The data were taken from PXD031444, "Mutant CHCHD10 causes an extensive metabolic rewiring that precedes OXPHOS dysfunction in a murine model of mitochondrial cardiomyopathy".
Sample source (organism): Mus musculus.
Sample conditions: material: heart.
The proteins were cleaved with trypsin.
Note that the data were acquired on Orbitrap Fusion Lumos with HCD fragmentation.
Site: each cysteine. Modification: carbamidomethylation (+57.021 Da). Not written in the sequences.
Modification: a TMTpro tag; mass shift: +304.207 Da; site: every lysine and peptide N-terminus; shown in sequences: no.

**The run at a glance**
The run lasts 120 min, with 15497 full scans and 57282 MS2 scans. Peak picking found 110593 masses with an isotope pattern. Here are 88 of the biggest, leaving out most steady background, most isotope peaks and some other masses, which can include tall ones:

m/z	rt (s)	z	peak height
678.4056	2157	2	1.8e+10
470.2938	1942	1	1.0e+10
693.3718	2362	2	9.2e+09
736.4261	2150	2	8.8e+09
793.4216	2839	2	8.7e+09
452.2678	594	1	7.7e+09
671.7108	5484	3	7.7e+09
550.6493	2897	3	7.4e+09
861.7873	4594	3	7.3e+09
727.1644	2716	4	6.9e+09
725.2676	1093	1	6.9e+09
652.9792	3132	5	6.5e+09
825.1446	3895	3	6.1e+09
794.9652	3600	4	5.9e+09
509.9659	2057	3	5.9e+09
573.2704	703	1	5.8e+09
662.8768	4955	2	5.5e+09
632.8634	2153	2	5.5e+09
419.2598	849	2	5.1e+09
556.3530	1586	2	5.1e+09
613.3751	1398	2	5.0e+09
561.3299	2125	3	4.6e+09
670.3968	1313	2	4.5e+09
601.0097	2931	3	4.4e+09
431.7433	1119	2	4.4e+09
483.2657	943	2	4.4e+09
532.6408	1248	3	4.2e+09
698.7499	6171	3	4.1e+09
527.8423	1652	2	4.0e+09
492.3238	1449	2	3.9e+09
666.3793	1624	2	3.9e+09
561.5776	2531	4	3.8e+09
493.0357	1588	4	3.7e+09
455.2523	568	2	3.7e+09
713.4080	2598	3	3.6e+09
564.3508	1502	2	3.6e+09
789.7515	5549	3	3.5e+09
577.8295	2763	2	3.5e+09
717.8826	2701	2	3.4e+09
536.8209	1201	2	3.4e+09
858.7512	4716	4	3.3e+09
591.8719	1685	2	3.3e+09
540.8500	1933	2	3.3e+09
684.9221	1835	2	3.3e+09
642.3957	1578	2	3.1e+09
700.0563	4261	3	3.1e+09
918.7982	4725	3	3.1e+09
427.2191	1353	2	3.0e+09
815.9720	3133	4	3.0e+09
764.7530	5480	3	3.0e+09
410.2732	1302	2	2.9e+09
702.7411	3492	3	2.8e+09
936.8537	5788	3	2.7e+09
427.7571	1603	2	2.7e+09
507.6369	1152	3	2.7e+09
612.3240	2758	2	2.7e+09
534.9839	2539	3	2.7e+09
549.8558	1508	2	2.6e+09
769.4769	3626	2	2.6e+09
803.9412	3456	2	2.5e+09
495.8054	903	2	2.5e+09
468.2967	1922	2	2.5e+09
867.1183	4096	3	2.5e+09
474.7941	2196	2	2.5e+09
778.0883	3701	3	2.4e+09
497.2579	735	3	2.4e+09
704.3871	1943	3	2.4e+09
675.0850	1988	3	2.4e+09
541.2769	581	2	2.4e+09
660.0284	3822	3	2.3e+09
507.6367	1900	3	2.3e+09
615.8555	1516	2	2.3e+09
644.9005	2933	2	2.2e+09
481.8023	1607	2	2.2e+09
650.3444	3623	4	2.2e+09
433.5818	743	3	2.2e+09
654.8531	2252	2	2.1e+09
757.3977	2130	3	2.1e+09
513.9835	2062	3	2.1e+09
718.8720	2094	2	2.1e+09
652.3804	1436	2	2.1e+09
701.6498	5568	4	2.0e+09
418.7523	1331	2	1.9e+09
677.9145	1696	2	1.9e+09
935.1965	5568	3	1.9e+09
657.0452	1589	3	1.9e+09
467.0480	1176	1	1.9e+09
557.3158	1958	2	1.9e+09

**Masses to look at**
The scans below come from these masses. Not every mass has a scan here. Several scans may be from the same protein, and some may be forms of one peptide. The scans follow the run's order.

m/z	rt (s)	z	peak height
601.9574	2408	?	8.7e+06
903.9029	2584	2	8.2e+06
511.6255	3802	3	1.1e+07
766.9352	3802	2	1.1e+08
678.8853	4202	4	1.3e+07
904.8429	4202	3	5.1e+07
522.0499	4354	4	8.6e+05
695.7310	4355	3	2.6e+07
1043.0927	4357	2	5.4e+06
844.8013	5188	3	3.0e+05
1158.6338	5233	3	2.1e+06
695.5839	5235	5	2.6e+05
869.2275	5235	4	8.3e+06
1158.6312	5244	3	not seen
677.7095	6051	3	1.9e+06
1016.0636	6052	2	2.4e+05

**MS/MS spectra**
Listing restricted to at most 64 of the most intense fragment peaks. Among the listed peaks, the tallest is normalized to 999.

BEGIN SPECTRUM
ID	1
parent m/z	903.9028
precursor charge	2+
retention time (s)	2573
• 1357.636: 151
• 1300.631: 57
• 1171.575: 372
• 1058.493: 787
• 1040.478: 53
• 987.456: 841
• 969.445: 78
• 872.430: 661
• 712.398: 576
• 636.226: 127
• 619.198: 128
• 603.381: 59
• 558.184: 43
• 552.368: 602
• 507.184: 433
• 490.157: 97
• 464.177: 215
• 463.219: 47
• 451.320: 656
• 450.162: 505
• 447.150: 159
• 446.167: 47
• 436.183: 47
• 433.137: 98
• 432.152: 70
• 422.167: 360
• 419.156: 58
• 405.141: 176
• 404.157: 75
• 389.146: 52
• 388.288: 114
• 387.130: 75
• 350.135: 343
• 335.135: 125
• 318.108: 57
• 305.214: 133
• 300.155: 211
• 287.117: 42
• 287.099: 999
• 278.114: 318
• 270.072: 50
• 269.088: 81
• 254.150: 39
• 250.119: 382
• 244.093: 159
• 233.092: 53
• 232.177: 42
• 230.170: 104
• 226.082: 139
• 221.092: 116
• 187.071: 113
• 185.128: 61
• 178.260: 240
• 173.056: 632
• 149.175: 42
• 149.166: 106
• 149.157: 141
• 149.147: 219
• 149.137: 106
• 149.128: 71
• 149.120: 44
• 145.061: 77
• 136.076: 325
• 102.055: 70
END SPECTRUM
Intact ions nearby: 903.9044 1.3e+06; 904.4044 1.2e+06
Possible sequences: not identified

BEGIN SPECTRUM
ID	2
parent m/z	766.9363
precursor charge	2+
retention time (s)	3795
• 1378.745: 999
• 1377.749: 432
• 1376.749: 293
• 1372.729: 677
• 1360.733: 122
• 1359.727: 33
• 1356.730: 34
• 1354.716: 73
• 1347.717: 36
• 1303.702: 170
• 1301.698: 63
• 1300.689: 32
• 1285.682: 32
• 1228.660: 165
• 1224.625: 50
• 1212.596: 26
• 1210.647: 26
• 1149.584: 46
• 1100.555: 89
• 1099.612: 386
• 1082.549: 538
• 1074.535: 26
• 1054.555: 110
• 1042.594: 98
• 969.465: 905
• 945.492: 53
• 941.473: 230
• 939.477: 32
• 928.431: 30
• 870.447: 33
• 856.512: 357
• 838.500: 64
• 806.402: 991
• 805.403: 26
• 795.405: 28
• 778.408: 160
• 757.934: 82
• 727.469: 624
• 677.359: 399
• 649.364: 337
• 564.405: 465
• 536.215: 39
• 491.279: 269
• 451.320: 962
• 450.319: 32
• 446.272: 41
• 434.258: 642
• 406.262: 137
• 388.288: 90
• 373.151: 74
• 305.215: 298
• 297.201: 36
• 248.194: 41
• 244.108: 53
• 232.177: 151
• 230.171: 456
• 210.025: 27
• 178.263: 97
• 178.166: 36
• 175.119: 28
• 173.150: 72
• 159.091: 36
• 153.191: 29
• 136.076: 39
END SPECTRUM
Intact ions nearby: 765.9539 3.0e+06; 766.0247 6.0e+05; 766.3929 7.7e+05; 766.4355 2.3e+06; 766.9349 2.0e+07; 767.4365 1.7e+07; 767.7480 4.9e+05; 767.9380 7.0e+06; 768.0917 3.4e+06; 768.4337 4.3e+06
Possible sequences:
* EGWEYLK, 0.99
Protein: MICOS complex subunit MIC13 (Micos13, Q8R404)
Interpreted peaks: 806.402 [b4]; 451.320 [y1]; 969.465 [b5]; 434.258 [b1]; 727.469 [y3]; 1082.549 [b6]; 564.405 [y2]; 677.359 [b3]; 1099.612 [y6]; 856.512 [y4]; 649.364 [a3]; 305.215 [intact tag]; 491.279 [b2]; 941.473 [a5]; 778.408 [a4]; 406.262 [a1]; 1054.555 [a6]; 1042.594 [y5]; 757.934 [precursor-H2O++]; 373.151 [GWE internal]; 838.500 [y4-H2O]; 244.108 [GW internal]; 136.076 [immonium Y]; 536.215 [GWEY internal]; 159.091 [immonium W]

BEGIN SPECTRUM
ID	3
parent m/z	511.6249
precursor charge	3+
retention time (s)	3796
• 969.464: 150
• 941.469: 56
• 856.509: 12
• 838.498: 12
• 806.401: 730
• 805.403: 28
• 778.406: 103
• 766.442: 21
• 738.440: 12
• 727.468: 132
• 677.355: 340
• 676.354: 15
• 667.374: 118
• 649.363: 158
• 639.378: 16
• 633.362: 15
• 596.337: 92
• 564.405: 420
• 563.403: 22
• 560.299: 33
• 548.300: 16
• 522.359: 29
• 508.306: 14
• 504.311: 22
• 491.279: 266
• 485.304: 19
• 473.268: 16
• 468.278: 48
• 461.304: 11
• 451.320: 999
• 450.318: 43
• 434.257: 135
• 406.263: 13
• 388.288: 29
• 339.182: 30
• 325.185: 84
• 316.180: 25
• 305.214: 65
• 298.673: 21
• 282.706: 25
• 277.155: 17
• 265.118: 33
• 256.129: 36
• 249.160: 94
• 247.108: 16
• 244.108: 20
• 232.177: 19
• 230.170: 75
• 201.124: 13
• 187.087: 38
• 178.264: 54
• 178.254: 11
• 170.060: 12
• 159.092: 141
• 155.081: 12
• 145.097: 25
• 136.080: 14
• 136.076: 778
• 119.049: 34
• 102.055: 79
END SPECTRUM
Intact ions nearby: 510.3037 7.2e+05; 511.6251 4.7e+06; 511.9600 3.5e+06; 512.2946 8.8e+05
The same neutral mass as scan 2, in a different charge state and at about the same time. The peaks in common include that scan's b2, b3, b4, b5, y1, y2, y3 and y4.
Possible sequences:
* EGWEYLK, 0.99
Protein: MICOS complex subunit MIC13 (Micos13, Q8R404)
Interpreted peaks: 451.320 [y1]; 136.076 [immonium Y]; 806.401 [b4]; 564.405 [y2]; 677.355 [b3]; 491.279 [b2]; 649.363 [a3]; 969.464 [b5]; 159.092 [immonium W]; 434.257 [b1]; 727.468 [y3]; 778.406 [a4]; 249.160 [YL-CO internal]; 102.055 [immonium E]; 305.214 [intact tag]; 941.469 [a5]; 282.706 [y2++]; 244.108 [GW internal]; 277.155 [YL internal]; 473.268 [b2-H2O]; 406.263 [a1]; 856.509 [y4]; 838.498 [y4-H2O]

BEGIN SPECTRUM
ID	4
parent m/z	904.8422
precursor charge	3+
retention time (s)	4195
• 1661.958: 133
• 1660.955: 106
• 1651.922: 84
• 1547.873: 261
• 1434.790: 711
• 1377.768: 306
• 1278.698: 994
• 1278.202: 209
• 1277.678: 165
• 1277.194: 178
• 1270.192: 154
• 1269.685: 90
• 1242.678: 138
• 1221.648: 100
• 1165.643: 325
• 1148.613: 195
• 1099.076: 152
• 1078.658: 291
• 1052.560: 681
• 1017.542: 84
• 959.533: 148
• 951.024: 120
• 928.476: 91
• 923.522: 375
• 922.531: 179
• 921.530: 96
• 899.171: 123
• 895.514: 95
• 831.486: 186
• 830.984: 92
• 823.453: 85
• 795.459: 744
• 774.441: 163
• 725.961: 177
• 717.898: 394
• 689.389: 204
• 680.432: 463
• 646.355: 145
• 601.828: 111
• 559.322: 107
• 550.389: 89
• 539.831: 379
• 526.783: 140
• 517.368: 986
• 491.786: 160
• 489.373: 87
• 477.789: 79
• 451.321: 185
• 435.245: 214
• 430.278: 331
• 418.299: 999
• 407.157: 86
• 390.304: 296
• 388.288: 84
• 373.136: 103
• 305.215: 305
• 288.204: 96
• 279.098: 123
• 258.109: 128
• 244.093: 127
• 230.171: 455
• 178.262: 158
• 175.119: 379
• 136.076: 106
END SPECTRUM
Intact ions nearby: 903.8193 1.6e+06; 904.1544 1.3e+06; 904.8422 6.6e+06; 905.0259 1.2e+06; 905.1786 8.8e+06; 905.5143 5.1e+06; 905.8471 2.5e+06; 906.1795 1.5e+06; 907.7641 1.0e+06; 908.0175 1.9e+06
Possible sequences:
* LVYDQELLGPSDKSEAALR, 0.99
Protein: MICOS complex subunit MIC13 (Micos13, Q8R404)
Interpreted peaks: 418.299 [b1]; 517.368 [b2]; 795.459 [b4]; 1434.790 [y11]; 1052.560 [b6]; 680.432 [b3]; 717.898 [y11++]; 175.119 [y1]; 539.831 [y7++]; 923.522 [b5]; 430.278 [y4]; 1165.643 [b7]; 1377.768 [y10]; 305.215 [intact tag]; 390.304 [a1]; 1078.658 [y7]; 1547.873 [y12]; 689.389 [y10++]; 1148.613 [b7-NH3]; 774.441 [y12++]; 959.533 [y15++]; 646.355 [y6]; 1661.958 [y13 iso1]; 258.109 [QE internal]; 244.093 [DQ internal]; 279.098 [YD internal]; 899.171 [precursor-NH3+++]; 951.024 [y15-NH3++]; 559.322 [y5]; 136.076 [immonium Y]; 1660.955 [y13]; 373.136 [DQE internal]; 288.204 [y2]; 830.984 [y13++]; 489.373 [a2]; 407.157 [YDQ internal]

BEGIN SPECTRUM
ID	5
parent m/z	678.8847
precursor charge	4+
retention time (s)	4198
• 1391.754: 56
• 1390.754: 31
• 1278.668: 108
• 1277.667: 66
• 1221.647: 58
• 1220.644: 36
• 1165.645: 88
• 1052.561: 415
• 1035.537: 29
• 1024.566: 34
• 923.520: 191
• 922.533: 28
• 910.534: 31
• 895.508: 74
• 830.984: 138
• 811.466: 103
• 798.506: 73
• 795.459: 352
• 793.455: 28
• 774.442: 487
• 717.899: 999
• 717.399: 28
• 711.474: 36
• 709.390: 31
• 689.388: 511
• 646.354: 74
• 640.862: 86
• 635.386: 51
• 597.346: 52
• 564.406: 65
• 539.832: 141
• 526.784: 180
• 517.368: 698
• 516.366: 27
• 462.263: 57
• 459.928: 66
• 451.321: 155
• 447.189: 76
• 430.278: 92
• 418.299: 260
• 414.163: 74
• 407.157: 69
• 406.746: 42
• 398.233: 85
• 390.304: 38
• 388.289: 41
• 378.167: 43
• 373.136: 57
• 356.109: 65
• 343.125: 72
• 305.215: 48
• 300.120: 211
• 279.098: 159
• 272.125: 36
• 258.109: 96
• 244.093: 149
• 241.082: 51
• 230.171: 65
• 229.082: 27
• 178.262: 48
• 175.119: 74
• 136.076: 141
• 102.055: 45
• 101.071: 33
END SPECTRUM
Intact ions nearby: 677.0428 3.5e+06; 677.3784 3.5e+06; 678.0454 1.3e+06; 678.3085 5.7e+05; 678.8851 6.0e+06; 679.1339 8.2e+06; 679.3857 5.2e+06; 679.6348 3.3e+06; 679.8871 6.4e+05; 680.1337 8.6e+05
The same neutral mass as scan 4, at another charge and at about the same time. Shared peaks include scan 4's y1, y4, y6, y7++, y10++, y11++, y12++ and y13++.
Possible sequences:
* LVYDQELLGPSDKSEAALR, 0.99
Protein: MICOS complex subunit MIC13 (Micos13, Q8R404)
Interpreted peaks: 717.899 [y11++]; 517.368 [b2]; 689.388 [y10++]; 774.442 [y12++]; 1052.561 [b6]; 795.459 [b4]; 418.299 [b1]; 300.120 [PSD internal]; 923.520 [b5]; 279.098 [YD internal]; 244.093 [DQ internal]; 136.076 [immonium Y]; 539.832 [y7++]; 830.984 [y13++]; 258.109 [QE internal]; 430.278 [y4]; 1165.645 [b7]; 640.862 [y9++]; 895.508 [y14++]; 175.119 [y1]; 646.354 [y6]; 407.157 [YDQ internal]; 459.928 [y10+++]; 373.136 [DQE internal]; 597.346 [y8++]; 305.215 [intact tag]; 102.055 [immonium E]; 378.167 [VYD internal]; 390.304 [a1]; 272.125 [EAA internal]; 1024.566 [a6]; 101.071 [immonium Q]; 709.390 [y11-NH3++]; 1035.537 [b6-NH3]

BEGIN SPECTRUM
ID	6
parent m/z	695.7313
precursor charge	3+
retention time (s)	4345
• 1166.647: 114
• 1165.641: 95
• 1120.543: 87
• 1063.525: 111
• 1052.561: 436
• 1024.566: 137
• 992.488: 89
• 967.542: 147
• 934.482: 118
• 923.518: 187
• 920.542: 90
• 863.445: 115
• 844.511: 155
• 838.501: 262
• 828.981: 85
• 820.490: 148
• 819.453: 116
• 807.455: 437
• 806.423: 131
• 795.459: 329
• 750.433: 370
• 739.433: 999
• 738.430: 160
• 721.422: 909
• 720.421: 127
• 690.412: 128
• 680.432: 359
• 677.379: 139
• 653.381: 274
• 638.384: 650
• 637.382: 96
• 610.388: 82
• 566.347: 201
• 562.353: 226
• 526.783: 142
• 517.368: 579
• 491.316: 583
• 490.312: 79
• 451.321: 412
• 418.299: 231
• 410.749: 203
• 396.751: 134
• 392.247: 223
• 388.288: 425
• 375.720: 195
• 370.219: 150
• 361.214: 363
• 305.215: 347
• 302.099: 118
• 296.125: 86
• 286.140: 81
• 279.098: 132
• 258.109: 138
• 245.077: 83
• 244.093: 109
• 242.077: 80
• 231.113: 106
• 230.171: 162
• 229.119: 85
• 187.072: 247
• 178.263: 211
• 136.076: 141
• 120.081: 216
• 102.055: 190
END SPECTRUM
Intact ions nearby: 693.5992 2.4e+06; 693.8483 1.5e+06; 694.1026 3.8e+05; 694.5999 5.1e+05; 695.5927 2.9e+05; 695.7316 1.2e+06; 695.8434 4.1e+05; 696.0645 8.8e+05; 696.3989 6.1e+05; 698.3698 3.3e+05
Compared with scan 4, the neutral mass is about 627.33 Da lighter. Recurring here: scan 4's b1, b2, b3, b4, b5, b6 and b7. Shifted by that mass, divided by the ion's charge: scan 4's y7 to 451.321 (y1 here), y10 to 750.433 (y4 here), y10++ to 375.720 (y4++ here), y11 to 807.455 (y5 here), y12 to 920.542 (y6 here).
Possible sequences:
* LVYDQELLGPSDK, 0.99
Protein: MICOS complex subunit MIC13 (Micos13, Q8R404)
Interpreted peaks: 517.368 [b2]; 807.455 [y5]; 1052.561 [b6]; 451.321 [y1]; 750.433 [y4]; 680.432 [b3]; 305.215 [intact tag]; 795.459 [b4]; 653.381 [y3]; 418.299 [b1]; 566.347 [y2]; 375.720 [y4++]; 102.055 [immonium E]; 923.518 [b5]; 136.076 [immonium Y]; 1024.566 [a6]; 1166.647 [b7 iso1]; 1165.641 [b7]; 920.542 [y6]

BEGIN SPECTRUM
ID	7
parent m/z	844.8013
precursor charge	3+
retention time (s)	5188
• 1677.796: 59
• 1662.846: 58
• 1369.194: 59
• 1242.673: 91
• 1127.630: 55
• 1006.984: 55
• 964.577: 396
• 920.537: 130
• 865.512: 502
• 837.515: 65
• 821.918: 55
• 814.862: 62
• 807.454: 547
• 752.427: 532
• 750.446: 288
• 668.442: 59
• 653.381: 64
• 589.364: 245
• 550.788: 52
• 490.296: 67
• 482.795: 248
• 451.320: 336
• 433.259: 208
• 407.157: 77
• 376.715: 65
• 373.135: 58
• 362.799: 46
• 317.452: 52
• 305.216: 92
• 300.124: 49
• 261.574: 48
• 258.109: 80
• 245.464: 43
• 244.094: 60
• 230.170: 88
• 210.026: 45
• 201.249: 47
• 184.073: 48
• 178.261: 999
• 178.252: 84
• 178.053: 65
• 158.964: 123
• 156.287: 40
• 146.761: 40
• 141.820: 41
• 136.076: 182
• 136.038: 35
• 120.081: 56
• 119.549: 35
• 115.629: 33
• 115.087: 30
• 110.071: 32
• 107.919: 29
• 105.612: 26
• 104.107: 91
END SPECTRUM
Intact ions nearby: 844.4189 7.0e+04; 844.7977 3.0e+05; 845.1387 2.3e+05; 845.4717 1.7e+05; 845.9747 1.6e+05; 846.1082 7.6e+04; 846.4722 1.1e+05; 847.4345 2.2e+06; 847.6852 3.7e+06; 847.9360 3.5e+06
Compared with scan 6, this peptide measures about 447.21 Da heavier. Recurring here: that scan's y1, y3, y5 and y6. Moved by the same mass: that scan's b1 to 865.512 (b6 here), b2 to 964.577 (b7 here), b4 to 1242.673 (b9 here).
Possible sequences:
* GGAVYLVYDQELLGPSDK, 0.99
Protein: MICOS complex subunit MIC13 (Micos13, Q8R404)
Interpreted peaks: 807.454 [y5]; 752.427 [b5]; 865.512 [b6]; 964.577 [b7]; 451.320 [y1]; 589.364 [b4]; 136.076 [immonium Y]; 920.537 [y6]; 305.216 [intact tag]; 1242.673 [b9]; 258.109 [QE internal]; 407.157 [YDQ internal]; 490.296 [b3]; 837.515 [a6]; 653.381 [y3]; 244.094 [DQ internal]; 373.135 [DQE internal]

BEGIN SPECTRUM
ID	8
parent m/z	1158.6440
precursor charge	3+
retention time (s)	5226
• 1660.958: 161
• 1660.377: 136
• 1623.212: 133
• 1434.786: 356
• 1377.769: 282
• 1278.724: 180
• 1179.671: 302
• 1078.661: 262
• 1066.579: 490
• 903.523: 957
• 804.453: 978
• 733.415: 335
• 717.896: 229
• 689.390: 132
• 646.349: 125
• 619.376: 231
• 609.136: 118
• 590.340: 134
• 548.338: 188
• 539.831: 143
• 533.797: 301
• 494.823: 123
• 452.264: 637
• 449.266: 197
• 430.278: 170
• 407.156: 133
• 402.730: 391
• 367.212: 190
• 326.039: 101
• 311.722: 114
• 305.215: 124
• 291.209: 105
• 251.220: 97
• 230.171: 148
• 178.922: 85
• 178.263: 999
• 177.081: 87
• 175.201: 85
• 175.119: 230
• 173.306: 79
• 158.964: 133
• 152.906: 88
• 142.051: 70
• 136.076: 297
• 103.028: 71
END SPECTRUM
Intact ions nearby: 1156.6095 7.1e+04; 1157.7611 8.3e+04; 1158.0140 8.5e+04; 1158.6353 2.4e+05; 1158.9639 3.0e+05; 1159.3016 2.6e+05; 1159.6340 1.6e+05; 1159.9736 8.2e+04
Against scan 5, the neutral mass is about 761.40 Da heavier. Recurring here: that scan's y1, y4, y6, y7++, y10++ and y11++.
Possible sequences:
* GSVAGGAVYLVYDQELLGPSDKSEAALR, 0.90
Protein: MICOS complex subunit MIC13 (Micos13, Q8R404)
Interpreted peaks: 804.453 [b7]; 903.523 [b8]; 1066.579 [b9]; 1434.786 [y11]; 733.415 [b6]; 1179.671 [b10]; 136.076 [immonium Y]; 1377.769 [y10]; 1078.661 [y7]; 619.376 [b4]; 175.119 [y1]; 717.896 [y11++]; 449.266 [b2]; 548.338 [b3]; 1278.724 [b11]; 430.278 [y4]; 1660.958 [y13]; 539.831 [y7++]; 407.156 [YDQ internal]; 689.390 [y10++]; 646.349 [y6]; 305.215 [intact tag]

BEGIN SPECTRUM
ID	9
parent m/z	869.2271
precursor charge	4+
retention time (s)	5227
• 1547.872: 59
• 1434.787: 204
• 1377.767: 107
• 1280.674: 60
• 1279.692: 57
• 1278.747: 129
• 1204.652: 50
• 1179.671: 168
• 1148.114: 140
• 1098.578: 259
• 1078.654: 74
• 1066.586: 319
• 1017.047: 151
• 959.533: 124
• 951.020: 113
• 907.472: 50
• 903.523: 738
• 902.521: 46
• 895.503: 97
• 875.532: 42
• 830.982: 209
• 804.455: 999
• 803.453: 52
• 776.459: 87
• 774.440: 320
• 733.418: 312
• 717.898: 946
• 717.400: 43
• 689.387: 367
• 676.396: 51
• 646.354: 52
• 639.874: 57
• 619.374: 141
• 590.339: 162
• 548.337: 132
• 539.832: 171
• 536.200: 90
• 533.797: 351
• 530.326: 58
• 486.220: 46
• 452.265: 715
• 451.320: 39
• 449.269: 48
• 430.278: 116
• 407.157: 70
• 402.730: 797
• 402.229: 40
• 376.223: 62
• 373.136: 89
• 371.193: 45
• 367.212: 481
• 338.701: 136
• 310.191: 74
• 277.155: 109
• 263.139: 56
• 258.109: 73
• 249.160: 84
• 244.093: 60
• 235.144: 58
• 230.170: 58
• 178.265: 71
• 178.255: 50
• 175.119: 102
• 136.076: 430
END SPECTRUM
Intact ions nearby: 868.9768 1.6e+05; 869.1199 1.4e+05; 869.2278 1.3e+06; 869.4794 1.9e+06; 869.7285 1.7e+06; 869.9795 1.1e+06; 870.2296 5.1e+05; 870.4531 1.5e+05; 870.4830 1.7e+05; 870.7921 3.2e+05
The same neutral mass as scan 8, in a different charge state and at about the same time. Recurring here: that scan's y4, y6, y7, y7++, y10, y10++, y11 and y11++.
Possible sequences:
* GSVAGGAVYLVYDQELLGPSDKSEAALR, 0.99
Protein: MICOS complex subunit MIC13 (Micos13, Q8R404)
Interpreted peaks: 804.455 [b7]; 717.898 [y11++]; 903.523 [b8]; 136.076 [immonium Y]; 689.387 [y10++]; 774.440 [y12++]; 1066.586 [b9]; 733.418 [b6]; 1098.578 [y17++]; 830.982 [y13++]; 1434.787 [y11]; 539.832 [y7++]; 1179.671 [b10]; 1017.047 [y16++]; 619.374 [b4]; 1148.114 [y18++]; 548.337 [b3]; 1278.747 [b11]; 959.533 [y15++]; 430.278 [y4]; 951.020 [y15-NH3++]; 277.155 [YL internal]; 1377.767 [y10]; 175.119 [y1]; 895.503 [y14++]; 536.200 [YDQE internal]; 373.136 [DQE internal]; 776.459 [a7]; 249.160 [YL-CO internal]; 1078.654 [y7]; 258.109 [QE internal]; 407.157 [YDQ internal]; 376.223 [VYL internal]; 244.093 [DQ internal]; 1547.872 [y12]; 235.144 [VY-CO internal]; 530.326 [b3-H2O]; 263.139 [VY internal]; 646.354 [y6]; 676.396 [b5]; 1204.652 [y19++]; 449.269 [b2]; 486.220 [DQEL internal]; 371.193 [QEL internal]; 875.532 [a8]

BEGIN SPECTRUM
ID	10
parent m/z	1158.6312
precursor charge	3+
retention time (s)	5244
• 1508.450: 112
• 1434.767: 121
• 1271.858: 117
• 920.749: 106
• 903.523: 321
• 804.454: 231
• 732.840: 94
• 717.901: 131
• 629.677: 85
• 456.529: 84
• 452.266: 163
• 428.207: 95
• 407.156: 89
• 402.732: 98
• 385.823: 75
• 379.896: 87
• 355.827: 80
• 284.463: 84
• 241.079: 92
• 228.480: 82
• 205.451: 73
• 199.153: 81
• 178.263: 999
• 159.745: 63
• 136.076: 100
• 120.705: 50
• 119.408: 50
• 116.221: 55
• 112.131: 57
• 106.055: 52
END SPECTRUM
Same neutral mass as scan 9, at another charge and at about the same time. Shared peaks include scan 9's b7, b8, y11 and y11++.
Possible sequences:
* GSVAGGAVYLVYDQELLGPSDKSEAALR, 0.60
* something else, 0.40
Protein: MICOS complex subunit MIC13 (Micos13, Q8R404), if the peptide is right
Interpreted peaks: 903.523 [b8]; 804.454 [b7]; 717.901 [y11++]; 1434.767 [y11]; 136.076 [immonium Y]; 407.156 [YDQ internal]

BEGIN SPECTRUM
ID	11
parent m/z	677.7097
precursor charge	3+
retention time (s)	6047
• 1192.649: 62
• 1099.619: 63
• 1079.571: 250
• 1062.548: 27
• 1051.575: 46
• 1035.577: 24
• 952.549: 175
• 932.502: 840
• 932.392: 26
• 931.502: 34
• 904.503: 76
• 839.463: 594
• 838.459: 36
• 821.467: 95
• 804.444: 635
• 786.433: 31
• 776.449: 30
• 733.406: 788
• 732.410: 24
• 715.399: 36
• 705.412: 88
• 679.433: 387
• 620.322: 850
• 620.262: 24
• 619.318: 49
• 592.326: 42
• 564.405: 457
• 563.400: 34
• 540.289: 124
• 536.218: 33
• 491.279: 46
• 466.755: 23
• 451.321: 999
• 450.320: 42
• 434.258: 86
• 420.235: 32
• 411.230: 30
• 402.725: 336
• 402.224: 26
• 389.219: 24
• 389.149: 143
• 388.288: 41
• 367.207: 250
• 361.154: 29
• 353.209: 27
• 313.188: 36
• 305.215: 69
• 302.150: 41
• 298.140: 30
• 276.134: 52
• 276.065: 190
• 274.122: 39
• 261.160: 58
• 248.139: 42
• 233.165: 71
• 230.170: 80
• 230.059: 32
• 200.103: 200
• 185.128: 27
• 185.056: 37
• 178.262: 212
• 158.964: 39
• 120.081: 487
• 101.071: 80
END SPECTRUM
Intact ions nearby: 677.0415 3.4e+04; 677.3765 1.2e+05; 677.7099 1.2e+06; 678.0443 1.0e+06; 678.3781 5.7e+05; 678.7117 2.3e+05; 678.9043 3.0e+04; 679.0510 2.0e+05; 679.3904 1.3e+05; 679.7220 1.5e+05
Possible sequences:
* EGEIAQFLCDIK, 0.99
Protein: AH receptor-interacting protein (Aip, O08915)
Interpreted peaks: 451.321 [y1]; 620.322 [b3]; 932.502 [b6]; 733.406 [b4]; 804.444 [b5]; 839.463 [y4]; 120.081 [immonium F]; 564.405 [y2]; 679.433 [y3]; 1079.571 [b7]; 200.103 [AQ internal]; 276.065 [CD internal]; 952.549 [y5]; 389.149 [LCD internal]; 705.412 [a4]; 434.258 [b1]; 101.071 [immonium Q]; 904.503 [a6]; 233.165 [FL-CO internal]; 305.215 [intact tag]; 1099.619 [y6]; 1192.649 [b8]; 261.160 [FL internal]; 276.134 [QF internal]; 491.279 [b2]; 1051.575 [a7]; 592.326 [a3]; 248.139 [QF-CO internal]; 274.122 [LC internal]; 313.188 [IAQ internal]; 715.399 [b4-H2O]; 536.218 [FLCD internal]; 420.235 [y4++]; 786.433 [b5-H2O]; 411.230 [y4-H2O++]; 776.449 [a5]; 185.128 [IA internal]; 1062.548 [b7-NH3]; 389.219 [QFL internal]

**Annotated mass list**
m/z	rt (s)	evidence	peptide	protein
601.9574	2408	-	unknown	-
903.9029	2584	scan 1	unknown	-
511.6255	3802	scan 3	EGWEYLK	Micos13
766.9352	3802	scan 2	EGWEYLK	Micos13
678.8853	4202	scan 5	LVYDQELLGPSDKSEAALR	Micos13
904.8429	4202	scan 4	LVYDQELLGPSDKSEAALR	Micos13
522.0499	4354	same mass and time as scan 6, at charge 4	LVYDQELLGPSDK	Micos13
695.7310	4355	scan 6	LVYDQELLGPSDK	Micos13
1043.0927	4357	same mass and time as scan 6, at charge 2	LVYDQELLGPSDK	Micos13
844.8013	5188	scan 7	GGAVYLVYDQELLGPSDK	Micos13
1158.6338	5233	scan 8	GSVAGGAVYLVYDQELLGPSDKSEAALR	Micos13
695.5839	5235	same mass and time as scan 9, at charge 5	GSVAGGAVYLVYDQELLGPSDKSEAALR	Micos13
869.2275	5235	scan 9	GSVAGGAVYLVYDQELLGPSDKSEAALR	Micos13
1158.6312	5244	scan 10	GSVAGGAVYLVYDQELLGPSDKSEAALR (uncertain)	Micos13, if the peptide is right
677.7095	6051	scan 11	EGEIAQFLCDIK	Aip
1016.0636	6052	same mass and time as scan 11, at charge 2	EGEIAQFLCDIK	Aip

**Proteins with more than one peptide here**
- Scans 2, 3, 4, 5, 6, 7, 8 and 9: 5 peptides of MICOS complex subunit MIC13 (Micos13, Q8R404). These scans cover residues 15-42 and 109-115 of its 119 residues. Scan 10 may belong here too.